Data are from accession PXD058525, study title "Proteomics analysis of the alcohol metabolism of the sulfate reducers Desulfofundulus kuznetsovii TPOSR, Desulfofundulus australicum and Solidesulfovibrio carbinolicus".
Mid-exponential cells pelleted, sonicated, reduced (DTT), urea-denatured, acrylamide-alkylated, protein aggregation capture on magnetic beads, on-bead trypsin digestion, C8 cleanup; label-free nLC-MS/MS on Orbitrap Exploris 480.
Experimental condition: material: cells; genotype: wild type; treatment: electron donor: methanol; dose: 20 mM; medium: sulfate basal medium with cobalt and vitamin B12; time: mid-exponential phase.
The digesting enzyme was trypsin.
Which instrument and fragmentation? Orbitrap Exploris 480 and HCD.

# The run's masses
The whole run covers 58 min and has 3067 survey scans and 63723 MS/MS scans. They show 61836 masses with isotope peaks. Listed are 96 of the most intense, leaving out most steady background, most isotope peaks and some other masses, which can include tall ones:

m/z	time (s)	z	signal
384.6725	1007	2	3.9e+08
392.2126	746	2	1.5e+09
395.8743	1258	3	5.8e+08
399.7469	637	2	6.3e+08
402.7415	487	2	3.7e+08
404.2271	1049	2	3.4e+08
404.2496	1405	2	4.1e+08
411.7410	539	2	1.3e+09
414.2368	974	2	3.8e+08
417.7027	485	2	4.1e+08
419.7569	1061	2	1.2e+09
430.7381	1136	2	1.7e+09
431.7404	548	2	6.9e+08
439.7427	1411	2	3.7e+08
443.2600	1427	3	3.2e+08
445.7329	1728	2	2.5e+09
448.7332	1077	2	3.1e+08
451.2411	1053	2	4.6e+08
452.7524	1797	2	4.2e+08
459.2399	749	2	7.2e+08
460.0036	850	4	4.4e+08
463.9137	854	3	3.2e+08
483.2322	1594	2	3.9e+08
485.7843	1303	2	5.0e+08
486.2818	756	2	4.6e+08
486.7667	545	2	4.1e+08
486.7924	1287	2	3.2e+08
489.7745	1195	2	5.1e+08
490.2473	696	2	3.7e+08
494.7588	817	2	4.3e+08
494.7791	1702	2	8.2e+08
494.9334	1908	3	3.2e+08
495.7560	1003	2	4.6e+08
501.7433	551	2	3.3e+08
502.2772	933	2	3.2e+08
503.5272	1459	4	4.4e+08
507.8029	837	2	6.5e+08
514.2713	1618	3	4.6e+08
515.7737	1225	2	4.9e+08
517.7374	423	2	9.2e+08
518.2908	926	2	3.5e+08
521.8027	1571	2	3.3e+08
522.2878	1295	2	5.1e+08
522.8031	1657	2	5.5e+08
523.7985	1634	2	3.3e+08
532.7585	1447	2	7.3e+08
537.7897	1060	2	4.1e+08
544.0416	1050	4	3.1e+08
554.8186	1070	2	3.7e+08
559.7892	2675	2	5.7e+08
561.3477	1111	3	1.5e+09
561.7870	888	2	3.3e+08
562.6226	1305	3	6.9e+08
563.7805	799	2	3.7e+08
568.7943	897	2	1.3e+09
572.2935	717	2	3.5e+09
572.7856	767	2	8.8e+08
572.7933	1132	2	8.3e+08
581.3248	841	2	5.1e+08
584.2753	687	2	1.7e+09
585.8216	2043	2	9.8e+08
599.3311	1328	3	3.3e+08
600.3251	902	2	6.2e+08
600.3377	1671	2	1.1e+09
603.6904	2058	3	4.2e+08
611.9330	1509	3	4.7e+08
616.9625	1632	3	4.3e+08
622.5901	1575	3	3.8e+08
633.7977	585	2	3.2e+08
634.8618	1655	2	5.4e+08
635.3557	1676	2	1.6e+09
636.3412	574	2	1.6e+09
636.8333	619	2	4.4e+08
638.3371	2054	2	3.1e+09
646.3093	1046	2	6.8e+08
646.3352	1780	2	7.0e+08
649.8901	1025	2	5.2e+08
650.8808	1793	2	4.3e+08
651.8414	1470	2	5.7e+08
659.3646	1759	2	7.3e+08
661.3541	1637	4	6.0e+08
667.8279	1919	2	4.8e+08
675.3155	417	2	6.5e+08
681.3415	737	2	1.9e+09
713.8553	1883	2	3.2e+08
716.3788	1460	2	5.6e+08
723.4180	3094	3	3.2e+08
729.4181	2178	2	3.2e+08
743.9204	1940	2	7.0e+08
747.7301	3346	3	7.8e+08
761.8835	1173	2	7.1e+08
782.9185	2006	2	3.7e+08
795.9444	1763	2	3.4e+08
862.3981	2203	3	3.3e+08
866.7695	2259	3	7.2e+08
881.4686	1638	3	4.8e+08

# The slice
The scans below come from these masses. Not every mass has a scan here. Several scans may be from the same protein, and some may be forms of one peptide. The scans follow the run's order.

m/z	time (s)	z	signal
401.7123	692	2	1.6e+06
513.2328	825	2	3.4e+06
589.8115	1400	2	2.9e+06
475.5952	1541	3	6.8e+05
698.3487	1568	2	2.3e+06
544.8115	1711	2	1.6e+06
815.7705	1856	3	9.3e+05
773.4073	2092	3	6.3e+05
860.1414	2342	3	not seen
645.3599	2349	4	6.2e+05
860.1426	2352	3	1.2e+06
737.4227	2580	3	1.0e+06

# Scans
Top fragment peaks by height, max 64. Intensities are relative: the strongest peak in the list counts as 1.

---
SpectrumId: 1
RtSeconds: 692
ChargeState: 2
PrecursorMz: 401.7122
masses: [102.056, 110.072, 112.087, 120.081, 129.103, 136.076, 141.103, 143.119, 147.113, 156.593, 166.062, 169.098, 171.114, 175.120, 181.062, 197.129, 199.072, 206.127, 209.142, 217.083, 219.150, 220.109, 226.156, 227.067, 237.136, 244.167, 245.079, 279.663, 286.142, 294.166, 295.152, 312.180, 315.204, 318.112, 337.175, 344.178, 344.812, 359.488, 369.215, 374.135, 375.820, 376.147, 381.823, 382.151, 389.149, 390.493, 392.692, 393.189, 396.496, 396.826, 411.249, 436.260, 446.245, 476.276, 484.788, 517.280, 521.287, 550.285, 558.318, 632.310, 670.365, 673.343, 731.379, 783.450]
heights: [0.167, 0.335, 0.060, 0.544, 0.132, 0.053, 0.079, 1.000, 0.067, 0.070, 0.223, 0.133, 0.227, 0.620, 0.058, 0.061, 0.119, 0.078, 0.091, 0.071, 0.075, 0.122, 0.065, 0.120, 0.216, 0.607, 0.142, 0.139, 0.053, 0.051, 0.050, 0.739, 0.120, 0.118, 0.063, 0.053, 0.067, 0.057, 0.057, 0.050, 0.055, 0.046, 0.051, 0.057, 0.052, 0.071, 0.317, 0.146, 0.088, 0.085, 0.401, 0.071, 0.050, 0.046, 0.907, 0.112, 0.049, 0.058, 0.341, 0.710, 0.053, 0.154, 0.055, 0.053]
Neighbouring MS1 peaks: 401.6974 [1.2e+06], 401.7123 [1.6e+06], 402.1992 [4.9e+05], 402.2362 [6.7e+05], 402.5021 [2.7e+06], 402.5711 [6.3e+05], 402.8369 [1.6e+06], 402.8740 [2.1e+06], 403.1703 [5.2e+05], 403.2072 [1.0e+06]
Peaks accounted for: 143.119 -> a2 | 632.310 -> y6 | 244.167 -> y2 | 171.114 -> b2 | 129.103 -> y1-H2O | 315.204 -> y3 | 318.112 -> internal DAM | 517.280 -> y5 | 147.113 -> y1 | 226.156 -> y2-H2O | 731.379 -> y7 | 286.142 -> b3 | 389.149 -> internal DAMA | 446.245 -> y4
Putative peptide: AVDAMAPK
Reliability: very strong, 99%
Also possible: none close
From: Cardiolipin synthase (cls, A0A4P6HL53, Solidesulfovibrio carbinolicus)

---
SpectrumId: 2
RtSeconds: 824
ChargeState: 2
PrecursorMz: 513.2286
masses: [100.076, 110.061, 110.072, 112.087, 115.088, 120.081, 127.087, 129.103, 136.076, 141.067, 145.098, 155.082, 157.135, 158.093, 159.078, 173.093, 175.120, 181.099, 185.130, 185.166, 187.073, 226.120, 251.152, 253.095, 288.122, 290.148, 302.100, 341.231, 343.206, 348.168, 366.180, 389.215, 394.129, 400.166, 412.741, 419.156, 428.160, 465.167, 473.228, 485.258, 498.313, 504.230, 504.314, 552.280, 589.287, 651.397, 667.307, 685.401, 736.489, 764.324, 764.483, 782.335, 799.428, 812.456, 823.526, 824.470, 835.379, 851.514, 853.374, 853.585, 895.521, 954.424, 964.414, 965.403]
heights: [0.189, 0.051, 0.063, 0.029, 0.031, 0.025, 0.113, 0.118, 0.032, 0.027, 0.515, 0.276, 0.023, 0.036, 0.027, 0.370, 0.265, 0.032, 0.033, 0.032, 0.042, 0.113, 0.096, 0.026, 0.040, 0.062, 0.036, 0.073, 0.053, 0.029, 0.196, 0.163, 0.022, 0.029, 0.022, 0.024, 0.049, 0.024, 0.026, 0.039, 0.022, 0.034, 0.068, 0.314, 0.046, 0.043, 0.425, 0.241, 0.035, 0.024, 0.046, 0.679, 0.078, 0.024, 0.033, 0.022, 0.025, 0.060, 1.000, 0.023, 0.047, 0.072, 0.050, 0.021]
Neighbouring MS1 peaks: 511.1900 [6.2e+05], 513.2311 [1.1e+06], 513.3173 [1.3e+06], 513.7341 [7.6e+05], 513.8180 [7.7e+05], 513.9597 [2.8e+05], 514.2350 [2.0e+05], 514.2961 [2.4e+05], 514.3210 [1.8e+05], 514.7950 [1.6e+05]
Peaks accounted for: 853.374 -> y7 | 782.335 -> y6 | 145.098 -> a2 | 667.307 -> y5 | 173.093 -> b2 | 552.280 -> y4 | 155.082 -> b2-H2O | 175.120 -> y1 | 389.215 -> y3 | 226.120 -> b3-H2O | 954.424 -> y8 | 290.148 -> y2 | 187.073 -> internal AD | 288.122 -> internal TAD | 158.093 -> y1-NH3 | 302.100 -> internal ADD | 504.230 -> parent-H2O^2+ | 136.076 -> imm. Y | 112.087 -> imm. R-NH3 | 159.078 -> internal AD-CO | 764.324 -> y6-H2O | 465.167 -> internal ADDY | 394.129 -> internal DDY
Putative peptide: ATADDYVDR
Reliability: strong, 90%
Also possible: none close
From: Cardiolipin synthase (cls, A0A4P6HL53, Solidesulfovibrio carbinolicus)

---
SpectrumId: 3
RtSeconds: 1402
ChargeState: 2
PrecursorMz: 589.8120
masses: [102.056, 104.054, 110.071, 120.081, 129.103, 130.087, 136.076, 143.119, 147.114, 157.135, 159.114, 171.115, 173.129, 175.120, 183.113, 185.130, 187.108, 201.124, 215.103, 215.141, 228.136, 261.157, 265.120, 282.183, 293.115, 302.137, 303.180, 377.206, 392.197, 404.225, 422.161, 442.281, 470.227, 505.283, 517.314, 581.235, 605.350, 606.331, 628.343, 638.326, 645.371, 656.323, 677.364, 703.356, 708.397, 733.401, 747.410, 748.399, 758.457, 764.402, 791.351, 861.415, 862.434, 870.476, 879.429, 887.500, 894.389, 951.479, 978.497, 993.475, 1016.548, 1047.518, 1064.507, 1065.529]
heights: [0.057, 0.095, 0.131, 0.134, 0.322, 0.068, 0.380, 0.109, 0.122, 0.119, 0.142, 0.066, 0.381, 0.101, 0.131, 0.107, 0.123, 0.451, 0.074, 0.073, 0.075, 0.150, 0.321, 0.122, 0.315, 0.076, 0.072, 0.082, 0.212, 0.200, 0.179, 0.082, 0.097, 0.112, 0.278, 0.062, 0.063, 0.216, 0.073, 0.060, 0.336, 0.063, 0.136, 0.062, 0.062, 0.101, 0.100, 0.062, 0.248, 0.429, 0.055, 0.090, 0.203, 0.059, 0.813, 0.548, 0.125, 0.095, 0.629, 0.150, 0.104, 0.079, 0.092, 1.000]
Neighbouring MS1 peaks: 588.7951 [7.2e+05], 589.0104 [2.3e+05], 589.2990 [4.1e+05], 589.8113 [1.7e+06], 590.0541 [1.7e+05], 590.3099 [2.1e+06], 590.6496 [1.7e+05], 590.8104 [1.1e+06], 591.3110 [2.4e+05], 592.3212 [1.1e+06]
Peaks accounted for: 1065.529 -> y10 | 879.429 -> y8 | 978.497 -> y9 | 201.124 -> b2 | 764.402 -> y7 | 173.129 -> a2 | 129.103 -> y1-H2O | 606.331 -> y5 | 392.197 -> y3 | 261.157 -> y2 | 159.114 -> internal SV-CO | 677.364 -> y6 | 183.113 -> b2-H2O | 187.108 -> internal SV | 282.183 -> b3-H2O | 147.114 -> y1 | 505.283 -> y4 | 104.054 -> imm. M | 861.415 -> y8-H2O | 1047.518 -> y10-H2O | 302.137 -> internal SVD | 215.103 -> internal VD | 215.141 -> internal TL | 130.087 -> y1-NH3 | 656.323 -> b7-H2O
Putative peptide: ISVDSATLMNK
Reliability: very strong, 99%
Also possible: none close
From: 1-deoxy-D-xylulose 5-phosphate reductoisomerase (dxr, A0A4P6HPA3, Solidesulfovibrio carbinolicus)
Probable second peptide in the scan: YEELQITAGR, 2+, precursor 590.31. Ions: 175.120 -> y1 | 293.115 -> b2 | 303.180 -> y3 | 404.225 -> y4 | 422.161 -> b3 | 517.314 -> y5 | 645.371 -> y6 | 758.457 -> y7 | 887.500 -> y8 | 1016.548 -> y9

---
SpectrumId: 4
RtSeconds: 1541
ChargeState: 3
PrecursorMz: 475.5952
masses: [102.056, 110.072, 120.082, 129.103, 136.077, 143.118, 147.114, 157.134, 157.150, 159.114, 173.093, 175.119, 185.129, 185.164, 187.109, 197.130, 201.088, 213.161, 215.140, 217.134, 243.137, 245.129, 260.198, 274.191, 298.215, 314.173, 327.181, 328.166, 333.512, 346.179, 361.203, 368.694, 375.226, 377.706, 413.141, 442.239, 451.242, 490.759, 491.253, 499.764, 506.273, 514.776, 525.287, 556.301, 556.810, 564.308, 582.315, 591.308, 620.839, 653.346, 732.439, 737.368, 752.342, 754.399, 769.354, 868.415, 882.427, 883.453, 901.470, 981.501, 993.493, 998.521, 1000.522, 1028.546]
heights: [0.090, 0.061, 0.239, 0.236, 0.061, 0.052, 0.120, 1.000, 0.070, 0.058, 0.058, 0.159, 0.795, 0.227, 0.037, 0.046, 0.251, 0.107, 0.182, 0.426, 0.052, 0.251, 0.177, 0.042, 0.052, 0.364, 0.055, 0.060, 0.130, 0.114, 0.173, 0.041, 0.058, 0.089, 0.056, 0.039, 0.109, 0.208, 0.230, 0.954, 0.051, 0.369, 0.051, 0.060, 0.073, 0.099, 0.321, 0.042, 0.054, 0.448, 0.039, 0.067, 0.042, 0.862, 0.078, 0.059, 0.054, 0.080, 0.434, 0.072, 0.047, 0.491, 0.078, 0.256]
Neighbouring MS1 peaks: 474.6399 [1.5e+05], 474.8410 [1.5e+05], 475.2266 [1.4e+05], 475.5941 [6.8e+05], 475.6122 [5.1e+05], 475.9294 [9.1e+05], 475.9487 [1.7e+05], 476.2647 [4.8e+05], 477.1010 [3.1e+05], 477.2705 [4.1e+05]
Peaks accounted for: 157.134 -> a2 | 499.764 -> y9^2+ | 754.399 -> y7 | 185.129 -> b2 | 998.521 -> y9 | 653.346 -> y6 | 901.470 -> y8 | 217.134 -> internal PF-CO | 314.173 -> b3 | 582.315 -> y5 | 201.088 -> internal AE | 245.129 -> internal PF | 120.082 -> imm. F | 491.253 -> y9-NH3^2+ | 490.759 -> y9-H2O^2+ | 215.140 -> internal EL-CO | 175.119 -> y1 | 346.179 -> internal PFT | 451.242 -> y8^2+ | 102.056 -> imm. E | 377.706 -> y7^2+ | 883.453 -> y8-H2O | 981.501 -> y9-NH3 | 737.368 -> y7-NH3 | 110.072 -> imm. H | 556.301 -> y10^2+ | 328.166 -> internal PFT-H2O | 173.093 -> internal TA | 327.181 -> y6^2+ | 243.137 -> internal EL | 525.287 -> y4 | 274.191 -> y2 | 368.694 -> y7-H2O^2+ | 442.239 -> y8-H2O^2+
Putative peptide: LAELPFTAGNHVR
Reliability: very strong, 99%
Also possible: none close
From: Cardiolipin synthase (cls, A0A4P6HL53, Solidesulfovibrio carbinolicus)

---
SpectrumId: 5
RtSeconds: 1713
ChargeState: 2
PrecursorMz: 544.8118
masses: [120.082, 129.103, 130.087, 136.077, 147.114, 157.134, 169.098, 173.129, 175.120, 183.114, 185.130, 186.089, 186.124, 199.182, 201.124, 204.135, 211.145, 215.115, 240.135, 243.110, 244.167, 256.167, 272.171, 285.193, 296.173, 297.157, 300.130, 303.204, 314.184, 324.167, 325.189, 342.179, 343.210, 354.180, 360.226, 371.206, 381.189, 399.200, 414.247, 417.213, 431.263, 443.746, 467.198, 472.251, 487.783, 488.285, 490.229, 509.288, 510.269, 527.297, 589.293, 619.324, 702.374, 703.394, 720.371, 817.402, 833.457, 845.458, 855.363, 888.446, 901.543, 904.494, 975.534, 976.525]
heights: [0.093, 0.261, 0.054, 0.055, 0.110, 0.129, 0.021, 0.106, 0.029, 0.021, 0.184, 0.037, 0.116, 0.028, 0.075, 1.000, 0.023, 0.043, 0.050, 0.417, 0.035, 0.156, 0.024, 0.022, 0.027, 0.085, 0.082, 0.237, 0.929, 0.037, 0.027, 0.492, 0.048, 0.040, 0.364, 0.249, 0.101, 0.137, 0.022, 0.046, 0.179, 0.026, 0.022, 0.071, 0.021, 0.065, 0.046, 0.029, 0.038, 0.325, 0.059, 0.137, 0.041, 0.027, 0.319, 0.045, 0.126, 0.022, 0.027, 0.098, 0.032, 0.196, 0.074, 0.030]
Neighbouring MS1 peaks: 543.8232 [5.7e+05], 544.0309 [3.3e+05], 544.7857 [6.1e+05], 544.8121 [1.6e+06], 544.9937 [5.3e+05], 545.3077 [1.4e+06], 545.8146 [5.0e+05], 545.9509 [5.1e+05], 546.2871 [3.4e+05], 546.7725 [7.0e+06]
Peaks accounted for: 720.371 -> y6 | 904.494 -> y8 | 185.130 -> b2 | 256.167 -> b3 | 619.324 -> y5 | 157.134 -> a2 | 833.457 -> y7 | 120.082 -> imm. F | 975.534 -> y9 | 472.251 -> y4 | 343.210 -> y3 | 175.120 -> y1 | 443.746 -> y8-H2O^2+ | 272.171 -> y2
Putative peptide: LAALTFEAPR
Reliability: very strong, 99%
Also possible: none close
From: 1-deoxy-D-xylulose 5-phosphate reductoisomerase (dxr, A0A4P6HPA3, Solidesulfovibrio carbinolicus)

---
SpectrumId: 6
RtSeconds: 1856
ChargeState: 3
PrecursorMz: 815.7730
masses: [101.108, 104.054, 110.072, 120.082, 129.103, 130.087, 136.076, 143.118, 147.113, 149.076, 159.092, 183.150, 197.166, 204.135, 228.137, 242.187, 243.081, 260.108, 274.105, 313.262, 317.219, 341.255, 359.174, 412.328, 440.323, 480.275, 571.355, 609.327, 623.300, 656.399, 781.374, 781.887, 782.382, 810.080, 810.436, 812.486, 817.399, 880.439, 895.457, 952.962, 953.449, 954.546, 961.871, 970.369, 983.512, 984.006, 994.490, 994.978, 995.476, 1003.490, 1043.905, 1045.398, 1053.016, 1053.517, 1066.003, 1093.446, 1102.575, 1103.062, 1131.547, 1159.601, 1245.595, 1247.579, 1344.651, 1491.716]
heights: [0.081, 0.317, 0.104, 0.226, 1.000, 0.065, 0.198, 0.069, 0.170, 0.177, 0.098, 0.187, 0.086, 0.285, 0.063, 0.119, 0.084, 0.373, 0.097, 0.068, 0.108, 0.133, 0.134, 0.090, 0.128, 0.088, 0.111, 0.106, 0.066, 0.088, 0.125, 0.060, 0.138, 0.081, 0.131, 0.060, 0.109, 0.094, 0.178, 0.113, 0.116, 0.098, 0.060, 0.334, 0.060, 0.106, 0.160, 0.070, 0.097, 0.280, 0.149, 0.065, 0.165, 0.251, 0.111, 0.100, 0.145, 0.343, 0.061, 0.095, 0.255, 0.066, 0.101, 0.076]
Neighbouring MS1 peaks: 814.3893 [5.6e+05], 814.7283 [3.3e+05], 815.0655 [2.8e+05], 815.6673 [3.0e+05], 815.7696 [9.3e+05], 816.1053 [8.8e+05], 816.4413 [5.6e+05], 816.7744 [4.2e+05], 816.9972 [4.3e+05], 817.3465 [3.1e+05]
Peaks accounted for: 129.103 -> y1-H2O | 204.135 -> y2 | 1003.490 -> y20^2+ | 1245.595 -> y12 | 1053.517 -> y21^2+ 13C | 120.082 -> imm. F | 136.076 -> imm. Y | 895.457 -> y18^2+ | 147.113 -> y1 | 1053.016 -> y21^2+ | 994.490 -> y9 | 341.255 -> b3 | 440.323 -> b4 | 781.374 -> y7 | 242.187 -> b2 | 952.962 -> y19^2+ | 817.399 -> y16^2+ | 317.219 -> y3 | 984.006 -> b20^2+ 13C | 609.327 -> y5 | 110.072 -> imm. H | 1344.651 -> y13 | 954.546 -> b10 | 995.476 -> y20-NH3^2+ 13C | 274.105 -> internal TDG | 880.439 -> y8 | 412.328 -> a4 | 480.275 -> y4 | 656.399 -> b6 | 101.108 -> a1 | 810.080 -> parent-NH3^3+ | 1491.716 -> y14 | 994.978 -> y20-NH3^2+ | 313.262 -> a3 | 623.300 -> y12^2+ | 130.087 -> y1-NH3 | 228.137 -> internal GVA | 1131.547 -> y10 | 983.512 -> b20^2+ | 812.486 -> b8 | 781.887 -> y15^2+
Putative peptide: KIVVTDGVAAFVGGHNVGDEYLGK
Reliability: very strong, 99%
Also possible: none close
From: Cardiolipin synthase (cls, A0A4P6HL53, Solidesulfovibrio carbinolicus)

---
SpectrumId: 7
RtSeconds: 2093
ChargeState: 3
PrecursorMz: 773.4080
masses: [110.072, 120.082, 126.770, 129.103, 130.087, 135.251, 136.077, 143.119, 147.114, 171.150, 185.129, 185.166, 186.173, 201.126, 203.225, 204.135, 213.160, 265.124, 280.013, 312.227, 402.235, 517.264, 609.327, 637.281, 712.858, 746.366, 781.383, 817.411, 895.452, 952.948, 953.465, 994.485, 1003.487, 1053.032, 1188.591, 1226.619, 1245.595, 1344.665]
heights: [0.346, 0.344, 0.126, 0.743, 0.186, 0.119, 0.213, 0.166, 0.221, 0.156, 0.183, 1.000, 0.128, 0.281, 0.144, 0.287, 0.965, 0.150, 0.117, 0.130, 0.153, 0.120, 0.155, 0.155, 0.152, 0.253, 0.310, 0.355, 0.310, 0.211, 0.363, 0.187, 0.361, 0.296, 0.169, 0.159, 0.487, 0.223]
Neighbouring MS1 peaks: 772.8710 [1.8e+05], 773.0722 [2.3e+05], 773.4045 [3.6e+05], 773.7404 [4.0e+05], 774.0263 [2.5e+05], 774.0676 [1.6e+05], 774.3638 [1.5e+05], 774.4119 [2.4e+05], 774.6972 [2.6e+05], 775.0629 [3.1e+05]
Peaks accounted for: 185.166 -> a2 | 213.160 -> b2 | 129.103 -> y1-H2O | 1245.595 -> y12 | 1003.487 -> y20^2+ | 817.411 -> y16^2+ | 110.072 -> imm. H | 120.082 -> imm. F | 781.383 -> y7 | 895.452 -> y18^2+ | 1053.032 -> y21^2+ | 204.135 -> y2 | 201.126 -> internal VT | 746.366 -> y14^2+ | 1344.665 -> y13 | 147.114 -> y1 | 136.077 -> imm. Y | 952.948 -> y19^2+ | 994.485 -> y9 | 130.087 -> y1-NH3 | 1188.591 -> y11 | 609.327 -> y5 | 312.227 -> b3
Putative peptide: IVVTDGVAAFVGGHNVGDEYLGK via the M+1 peak
Reliability: very strong, 99%
Also possible: none close
From: Cardiolipin synthase (cls, A0A4P6HL53, Solidesulfovibrio carbinolicus)

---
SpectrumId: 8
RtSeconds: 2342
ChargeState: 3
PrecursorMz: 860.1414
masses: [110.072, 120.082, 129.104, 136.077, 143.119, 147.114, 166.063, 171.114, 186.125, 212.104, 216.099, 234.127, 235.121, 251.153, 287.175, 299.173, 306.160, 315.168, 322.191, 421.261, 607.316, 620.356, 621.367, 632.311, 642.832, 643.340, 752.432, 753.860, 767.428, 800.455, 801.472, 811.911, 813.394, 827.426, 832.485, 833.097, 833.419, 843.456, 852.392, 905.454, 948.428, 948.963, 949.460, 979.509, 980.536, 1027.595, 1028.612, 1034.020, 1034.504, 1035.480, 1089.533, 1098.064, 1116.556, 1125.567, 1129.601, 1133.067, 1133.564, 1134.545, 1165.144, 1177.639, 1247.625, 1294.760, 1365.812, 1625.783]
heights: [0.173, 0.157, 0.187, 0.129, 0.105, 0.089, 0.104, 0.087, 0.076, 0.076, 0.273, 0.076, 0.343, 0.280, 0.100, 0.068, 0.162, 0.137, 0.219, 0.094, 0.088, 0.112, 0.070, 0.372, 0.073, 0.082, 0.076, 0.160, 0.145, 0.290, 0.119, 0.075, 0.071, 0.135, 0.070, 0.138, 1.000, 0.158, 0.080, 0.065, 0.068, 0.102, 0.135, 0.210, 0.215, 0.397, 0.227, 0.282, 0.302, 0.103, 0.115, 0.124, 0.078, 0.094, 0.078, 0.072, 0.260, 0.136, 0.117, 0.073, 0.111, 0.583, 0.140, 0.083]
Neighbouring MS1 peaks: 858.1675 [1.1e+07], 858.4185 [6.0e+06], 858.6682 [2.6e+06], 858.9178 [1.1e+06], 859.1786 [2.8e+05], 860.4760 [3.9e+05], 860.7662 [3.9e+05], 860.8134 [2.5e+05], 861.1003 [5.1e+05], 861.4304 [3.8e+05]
Peaks accounted for: 1294.760 -> y12 | 1027.595 -> y9 | 800.455 -> y15^2+ | 251.153 -> b2 | 322.191 -> b3 | 979.509 -> b9 | 110.072 -> imm. H | 306.160 -> internal PHA | 120.082 -> imm. F | 767.428 -> b7 | 1365.812 -> y13 | 620.356 -> b6 | 421.261 -> b4 | 607.316 -> b11^2+ | 642.832 -> b12^2+ | 299.173 -> internal AVQ
Putative peptide: LHAVQAFPDPHAPGLPGLFPVLER
Reliability: strong, 90%
Also possible: none close
From: Cardiolipin synthase (cls, A0A4P6HL53, Solidesulfovibrio carbinolicus)

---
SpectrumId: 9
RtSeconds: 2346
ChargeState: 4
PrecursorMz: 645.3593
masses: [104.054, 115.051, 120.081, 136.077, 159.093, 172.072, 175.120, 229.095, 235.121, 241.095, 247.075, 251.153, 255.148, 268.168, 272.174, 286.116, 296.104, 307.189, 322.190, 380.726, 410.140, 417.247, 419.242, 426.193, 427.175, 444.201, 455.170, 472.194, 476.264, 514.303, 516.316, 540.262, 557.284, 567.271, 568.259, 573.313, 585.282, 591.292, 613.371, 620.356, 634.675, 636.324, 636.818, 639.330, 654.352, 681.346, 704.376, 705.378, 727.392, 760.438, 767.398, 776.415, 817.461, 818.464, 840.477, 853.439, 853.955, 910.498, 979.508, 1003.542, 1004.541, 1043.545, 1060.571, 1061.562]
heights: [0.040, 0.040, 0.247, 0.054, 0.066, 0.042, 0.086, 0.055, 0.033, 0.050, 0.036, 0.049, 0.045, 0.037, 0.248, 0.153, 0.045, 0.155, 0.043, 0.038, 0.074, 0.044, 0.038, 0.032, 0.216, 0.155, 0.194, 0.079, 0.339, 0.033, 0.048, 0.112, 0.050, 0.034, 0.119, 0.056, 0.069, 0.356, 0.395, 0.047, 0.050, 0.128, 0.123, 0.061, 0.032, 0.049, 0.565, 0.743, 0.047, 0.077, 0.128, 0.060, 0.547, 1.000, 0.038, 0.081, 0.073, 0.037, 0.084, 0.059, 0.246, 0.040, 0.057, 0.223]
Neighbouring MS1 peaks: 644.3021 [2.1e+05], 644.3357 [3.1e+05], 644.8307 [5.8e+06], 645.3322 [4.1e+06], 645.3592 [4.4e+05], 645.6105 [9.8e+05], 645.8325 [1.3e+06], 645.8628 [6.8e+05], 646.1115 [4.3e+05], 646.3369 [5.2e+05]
The same neutral mass as scan 8, in a different charge state and at about the same time. Shared peaks include that scan's b2, b3, b6 and b9.
Peaks accounted for: 613.371 -> y5 | 120.081 -> imm. F | 307.189 -> y5^2+ | 767.398 -> b15-H2O^2+ | 175.120 -> y1 | 979.508 -> b9 | 853.439 -> b17^2+ | 760.438 -> y6 | 776.415 -> b15^2+ | 251.153 -> b2 | 516.316 -> y4 | 620.356 -> b6 | 417.247 -> y3 | 322.190 -> b3 | 380.726 -> y6^2+ | 514.303 -> y9^2+
Putative peptide: LHAVQAFPDPHAPGLPGLFPVLER
Reliability: strong, 90%
Also possible: none close
From: Cardiolipin synthase (cls, A0A4P6HL53, Solidesulfovibrio carbinolicus)
Probable second peptide in the scan: GGNGWLLDGFPR, 2+, precursor 644.83. Ions: 115.051 -> b2 | 229.095 -> b3 | 272.174 -> y2 | 286.116 -> b4 | 419.242 -> y3 | 472.194 -> b5 | 476.264 -> y4 | 585.282 -> b6 | 591.292 -> y5 | 704.376 -> y6 | 817.461 -> y7 | 1003.542 -> y8 | 1060.571 -> y9

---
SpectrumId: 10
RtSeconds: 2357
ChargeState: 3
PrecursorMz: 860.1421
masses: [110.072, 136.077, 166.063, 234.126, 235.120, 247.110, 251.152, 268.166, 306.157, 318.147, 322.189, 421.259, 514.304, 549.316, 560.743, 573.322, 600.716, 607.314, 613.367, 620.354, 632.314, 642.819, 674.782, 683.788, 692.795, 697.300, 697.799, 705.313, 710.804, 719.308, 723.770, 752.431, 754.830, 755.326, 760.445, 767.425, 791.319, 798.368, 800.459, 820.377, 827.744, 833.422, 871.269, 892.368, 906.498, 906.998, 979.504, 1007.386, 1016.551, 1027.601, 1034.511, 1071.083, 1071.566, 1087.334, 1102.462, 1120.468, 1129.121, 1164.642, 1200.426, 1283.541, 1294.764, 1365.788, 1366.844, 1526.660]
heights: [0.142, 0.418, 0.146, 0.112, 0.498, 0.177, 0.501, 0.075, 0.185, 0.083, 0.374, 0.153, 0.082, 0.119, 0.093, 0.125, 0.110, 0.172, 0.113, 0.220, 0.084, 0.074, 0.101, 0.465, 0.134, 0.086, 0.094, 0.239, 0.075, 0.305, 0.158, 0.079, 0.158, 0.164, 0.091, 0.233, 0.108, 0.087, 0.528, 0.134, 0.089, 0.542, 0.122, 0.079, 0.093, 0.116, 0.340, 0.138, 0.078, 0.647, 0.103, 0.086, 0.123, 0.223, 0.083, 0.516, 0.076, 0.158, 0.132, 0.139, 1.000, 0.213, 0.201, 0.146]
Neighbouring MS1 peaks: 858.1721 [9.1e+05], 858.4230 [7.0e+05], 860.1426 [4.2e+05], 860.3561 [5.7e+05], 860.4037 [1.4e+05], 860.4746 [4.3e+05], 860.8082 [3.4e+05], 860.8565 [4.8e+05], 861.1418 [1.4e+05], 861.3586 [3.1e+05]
Same precursor as scan 8 and at about the same time. The peaks in common include scan 8's b6, b7, b9, b11^2+, y9, y12, y13 and y15^2+.
Peaks accounted for: 1294.764 -> y12 | 1027.601 -> y9 | 800.459 -> y15^2+ | 251.152 -> b2 | 235.120 -> internal PH | 322.189 -> b3 | 979.504 -> b9 | 767.425 -> b7 | 620.354 -> b6 | 1365.788 -> y13 | 306.157 -> internal PHA | 607.314 -> b11^2+ | 1164.642 -> y22^2+ | 421.259 -> b4 | 110.072 -> imm. H | 573.322 -> internal PHAPGL | 549.316 -> b5 | 906.998 -> y17^2+ 13C | 613.367 -> y5 | 906.498 -> y17^2+ | 760.445 -> y6 | 1071.083 -> y20-NH3^2+ | 514.304 -> y9^2+ | 1129.121 -> y21^2+ | 268.166 -> internal PGL
Putative peptide: LHAVQAFPDPHAPGLPGLFPVLER
Reliability: very strong, 99%
Also possible: none close
From: Cardiolipin synthase (cls, A0A4P6HL53, Solidesulfovibrio carbinolicus)

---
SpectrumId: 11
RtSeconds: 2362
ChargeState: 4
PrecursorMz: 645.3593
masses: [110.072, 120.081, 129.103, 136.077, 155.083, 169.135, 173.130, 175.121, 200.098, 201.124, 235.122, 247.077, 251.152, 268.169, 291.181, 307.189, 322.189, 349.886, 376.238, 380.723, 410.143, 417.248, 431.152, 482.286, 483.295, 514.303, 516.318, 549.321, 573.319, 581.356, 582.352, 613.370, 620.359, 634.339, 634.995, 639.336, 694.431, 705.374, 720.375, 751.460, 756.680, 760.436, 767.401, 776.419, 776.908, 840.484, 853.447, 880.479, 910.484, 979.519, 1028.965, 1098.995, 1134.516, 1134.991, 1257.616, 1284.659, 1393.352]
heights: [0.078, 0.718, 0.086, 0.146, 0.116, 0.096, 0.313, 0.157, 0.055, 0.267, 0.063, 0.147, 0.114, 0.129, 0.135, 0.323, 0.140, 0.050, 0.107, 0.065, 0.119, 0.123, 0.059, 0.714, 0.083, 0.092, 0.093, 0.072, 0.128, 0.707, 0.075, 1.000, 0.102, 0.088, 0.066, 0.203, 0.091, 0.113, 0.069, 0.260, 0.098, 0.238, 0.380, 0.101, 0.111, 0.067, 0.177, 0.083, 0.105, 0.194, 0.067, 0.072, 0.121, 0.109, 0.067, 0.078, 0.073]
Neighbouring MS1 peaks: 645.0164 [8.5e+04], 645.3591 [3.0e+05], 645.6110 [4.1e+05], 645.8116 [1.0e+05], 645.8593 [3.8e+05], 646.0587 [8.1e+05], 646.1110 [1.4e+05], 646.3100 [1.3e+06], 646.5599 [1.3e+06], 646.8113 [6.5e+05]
Same precursor as scan 9 and at about the same time. Recurring here: that scan's y1, y3, y4, y5, y5^2+, y6, y6^2+ and y9^2+.
Peaks accounted for: 613.370 -> y5 | 120.081 -> imm. F | 767.401 -> b15-H2O^2+ | 307.189 -> y5^2+ | 760.436 -> y6 | 853.447 -> b17^2+ | 175.121 -> y1 | 322.189 -> b3 | 268.169 -> internal PGL | 573.319 -> internal PHAPGL | 417.248 -> y3 | 155.083 -> internal PG | 251.152 -> b2 | 620.359 -> b6 | 776.419 -> b15^2+ | 516.318 -> y4 | 514.303 -> y9^2+ | 110.072 -> imm. H | 1284.659 -> b12 | 549.321 -> b5 | 380.723 -> y6^2+ | 235.122 -> internal PH
Putative peptide: LHAVQAFPDPHAPGLPGLFPVLER
Reliability: very strong, 99%
Also possible: none close
From: Cardiolipin synthase (cls, A0A4P6HL53, Solidesulfovibrio carbinolicus)

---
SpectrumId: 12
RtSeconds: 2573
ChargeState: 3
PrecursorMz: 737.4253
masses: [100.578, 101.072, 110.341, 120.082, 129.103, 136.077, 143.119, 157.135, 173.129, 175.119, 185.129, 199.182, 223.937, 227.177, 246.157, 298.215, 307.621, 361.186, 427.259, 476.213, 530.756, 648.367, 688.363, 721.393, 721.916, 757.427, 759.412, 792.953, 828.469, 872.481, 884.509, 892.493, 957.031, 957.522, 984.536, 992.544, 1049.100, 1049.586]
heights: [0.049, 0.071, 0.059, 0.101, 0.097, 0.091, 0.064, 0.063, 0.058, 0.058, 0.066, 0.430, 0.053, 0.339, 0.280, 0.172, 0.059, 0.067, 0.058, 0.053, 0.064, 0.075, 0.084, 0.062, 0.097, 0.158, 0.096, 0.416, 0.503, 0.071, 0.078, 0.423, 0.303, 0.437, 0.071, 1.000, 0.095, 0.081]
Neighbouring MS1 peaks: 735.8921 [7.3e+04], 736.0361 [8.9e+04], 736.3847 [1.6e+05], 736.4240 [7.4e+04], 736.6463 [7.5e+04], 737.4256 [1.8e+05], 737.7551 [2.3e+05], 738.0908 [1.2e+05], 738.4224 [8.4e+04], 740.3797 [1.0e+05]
Peaks accounted for: 992.544 -> y19^2+ | 828.469 -> y16^2+ | 199.182 -> a2 | 892.493 -> y17^2+ | 792.953 -> y15^2+ | 227.177 -> b2 | 957.031 -> y18^2+ | 246.157 -> y2 | 298.215 -> b3 | 757.427 -> y14^2+ | 120.082 -> imm. F | 721.916 -> y13^2+ | 759.412 -> y7 | 1049.100 -> y20^2+ | 688.363 -> y6 | 648.367 -> y12^2+ | 101.072 -> imm. Q | 872.481 -> y8 | 361.186 -> y3 | 185.129 -> internal LA | 157.135 -> internal LA-CO | 427.259 -> b4 | 175.119 -> y1 | 476.213 -> y4
Putative peptide: LLAEQAAAFRPAVLAVIDDAR
Reliability: strong, 90%
Also possible: none close
From: 1-deoxy-D-xylulose 5-phosphate reductoisomerase (dxr, A0A4P6HPA3, Solidesulfovibrio carbinolicus)

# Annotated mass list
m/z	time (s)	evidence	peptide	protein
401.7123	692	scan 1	AVDAMAPK	cls
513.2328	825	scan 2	ATADDYVDR	cls
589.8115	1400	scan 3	ISVDSATLMNK	dxr
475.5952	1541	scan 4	LAELPFTAGNHVR	cls
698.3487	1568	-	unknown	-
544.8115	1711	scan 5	LAALTFEAPR	dxr
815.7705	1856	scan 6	KIVVTDGVAAFVGGHNVGDEYLGK	cls
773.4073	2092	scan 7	IVVTDGVAAFVGGHNVGDEYLGK via the M+1 peak	cls
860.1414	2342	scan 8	LHAVQAFPDPHAPGLPGLFPVLER	cls
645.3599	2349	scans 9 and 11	LHAVQAFPDPHAPGLPGLFPVLER	cls
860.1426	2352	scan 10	LHAVQAFPDPHAPGLPGLFPVLER	cls
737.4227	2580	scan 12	LLAEQAAAFRPAVLAVIDDAR	dxr

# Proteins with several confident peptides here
- Scans 1, 2, 4, 6, 7, 8, 9, 10 and 11: 6 peptides of Cardiolipin synthase (cls, A0A4P6HL53, Solidesulfovibrio carbinolicus). These scans cover residues 69-113, 215-238 and 444-452 of its 470 residues.
- Scans 3, 5 and 12: 3 peptides of 1-deoxy-D-xylulose 5-phosphate reductoisomerase (dxr, A0A4P6HPA3, Solidesulfovibrio carbinolicus). These scans cover residues 72-92, 241-251 and 325-334 of its 420 residues.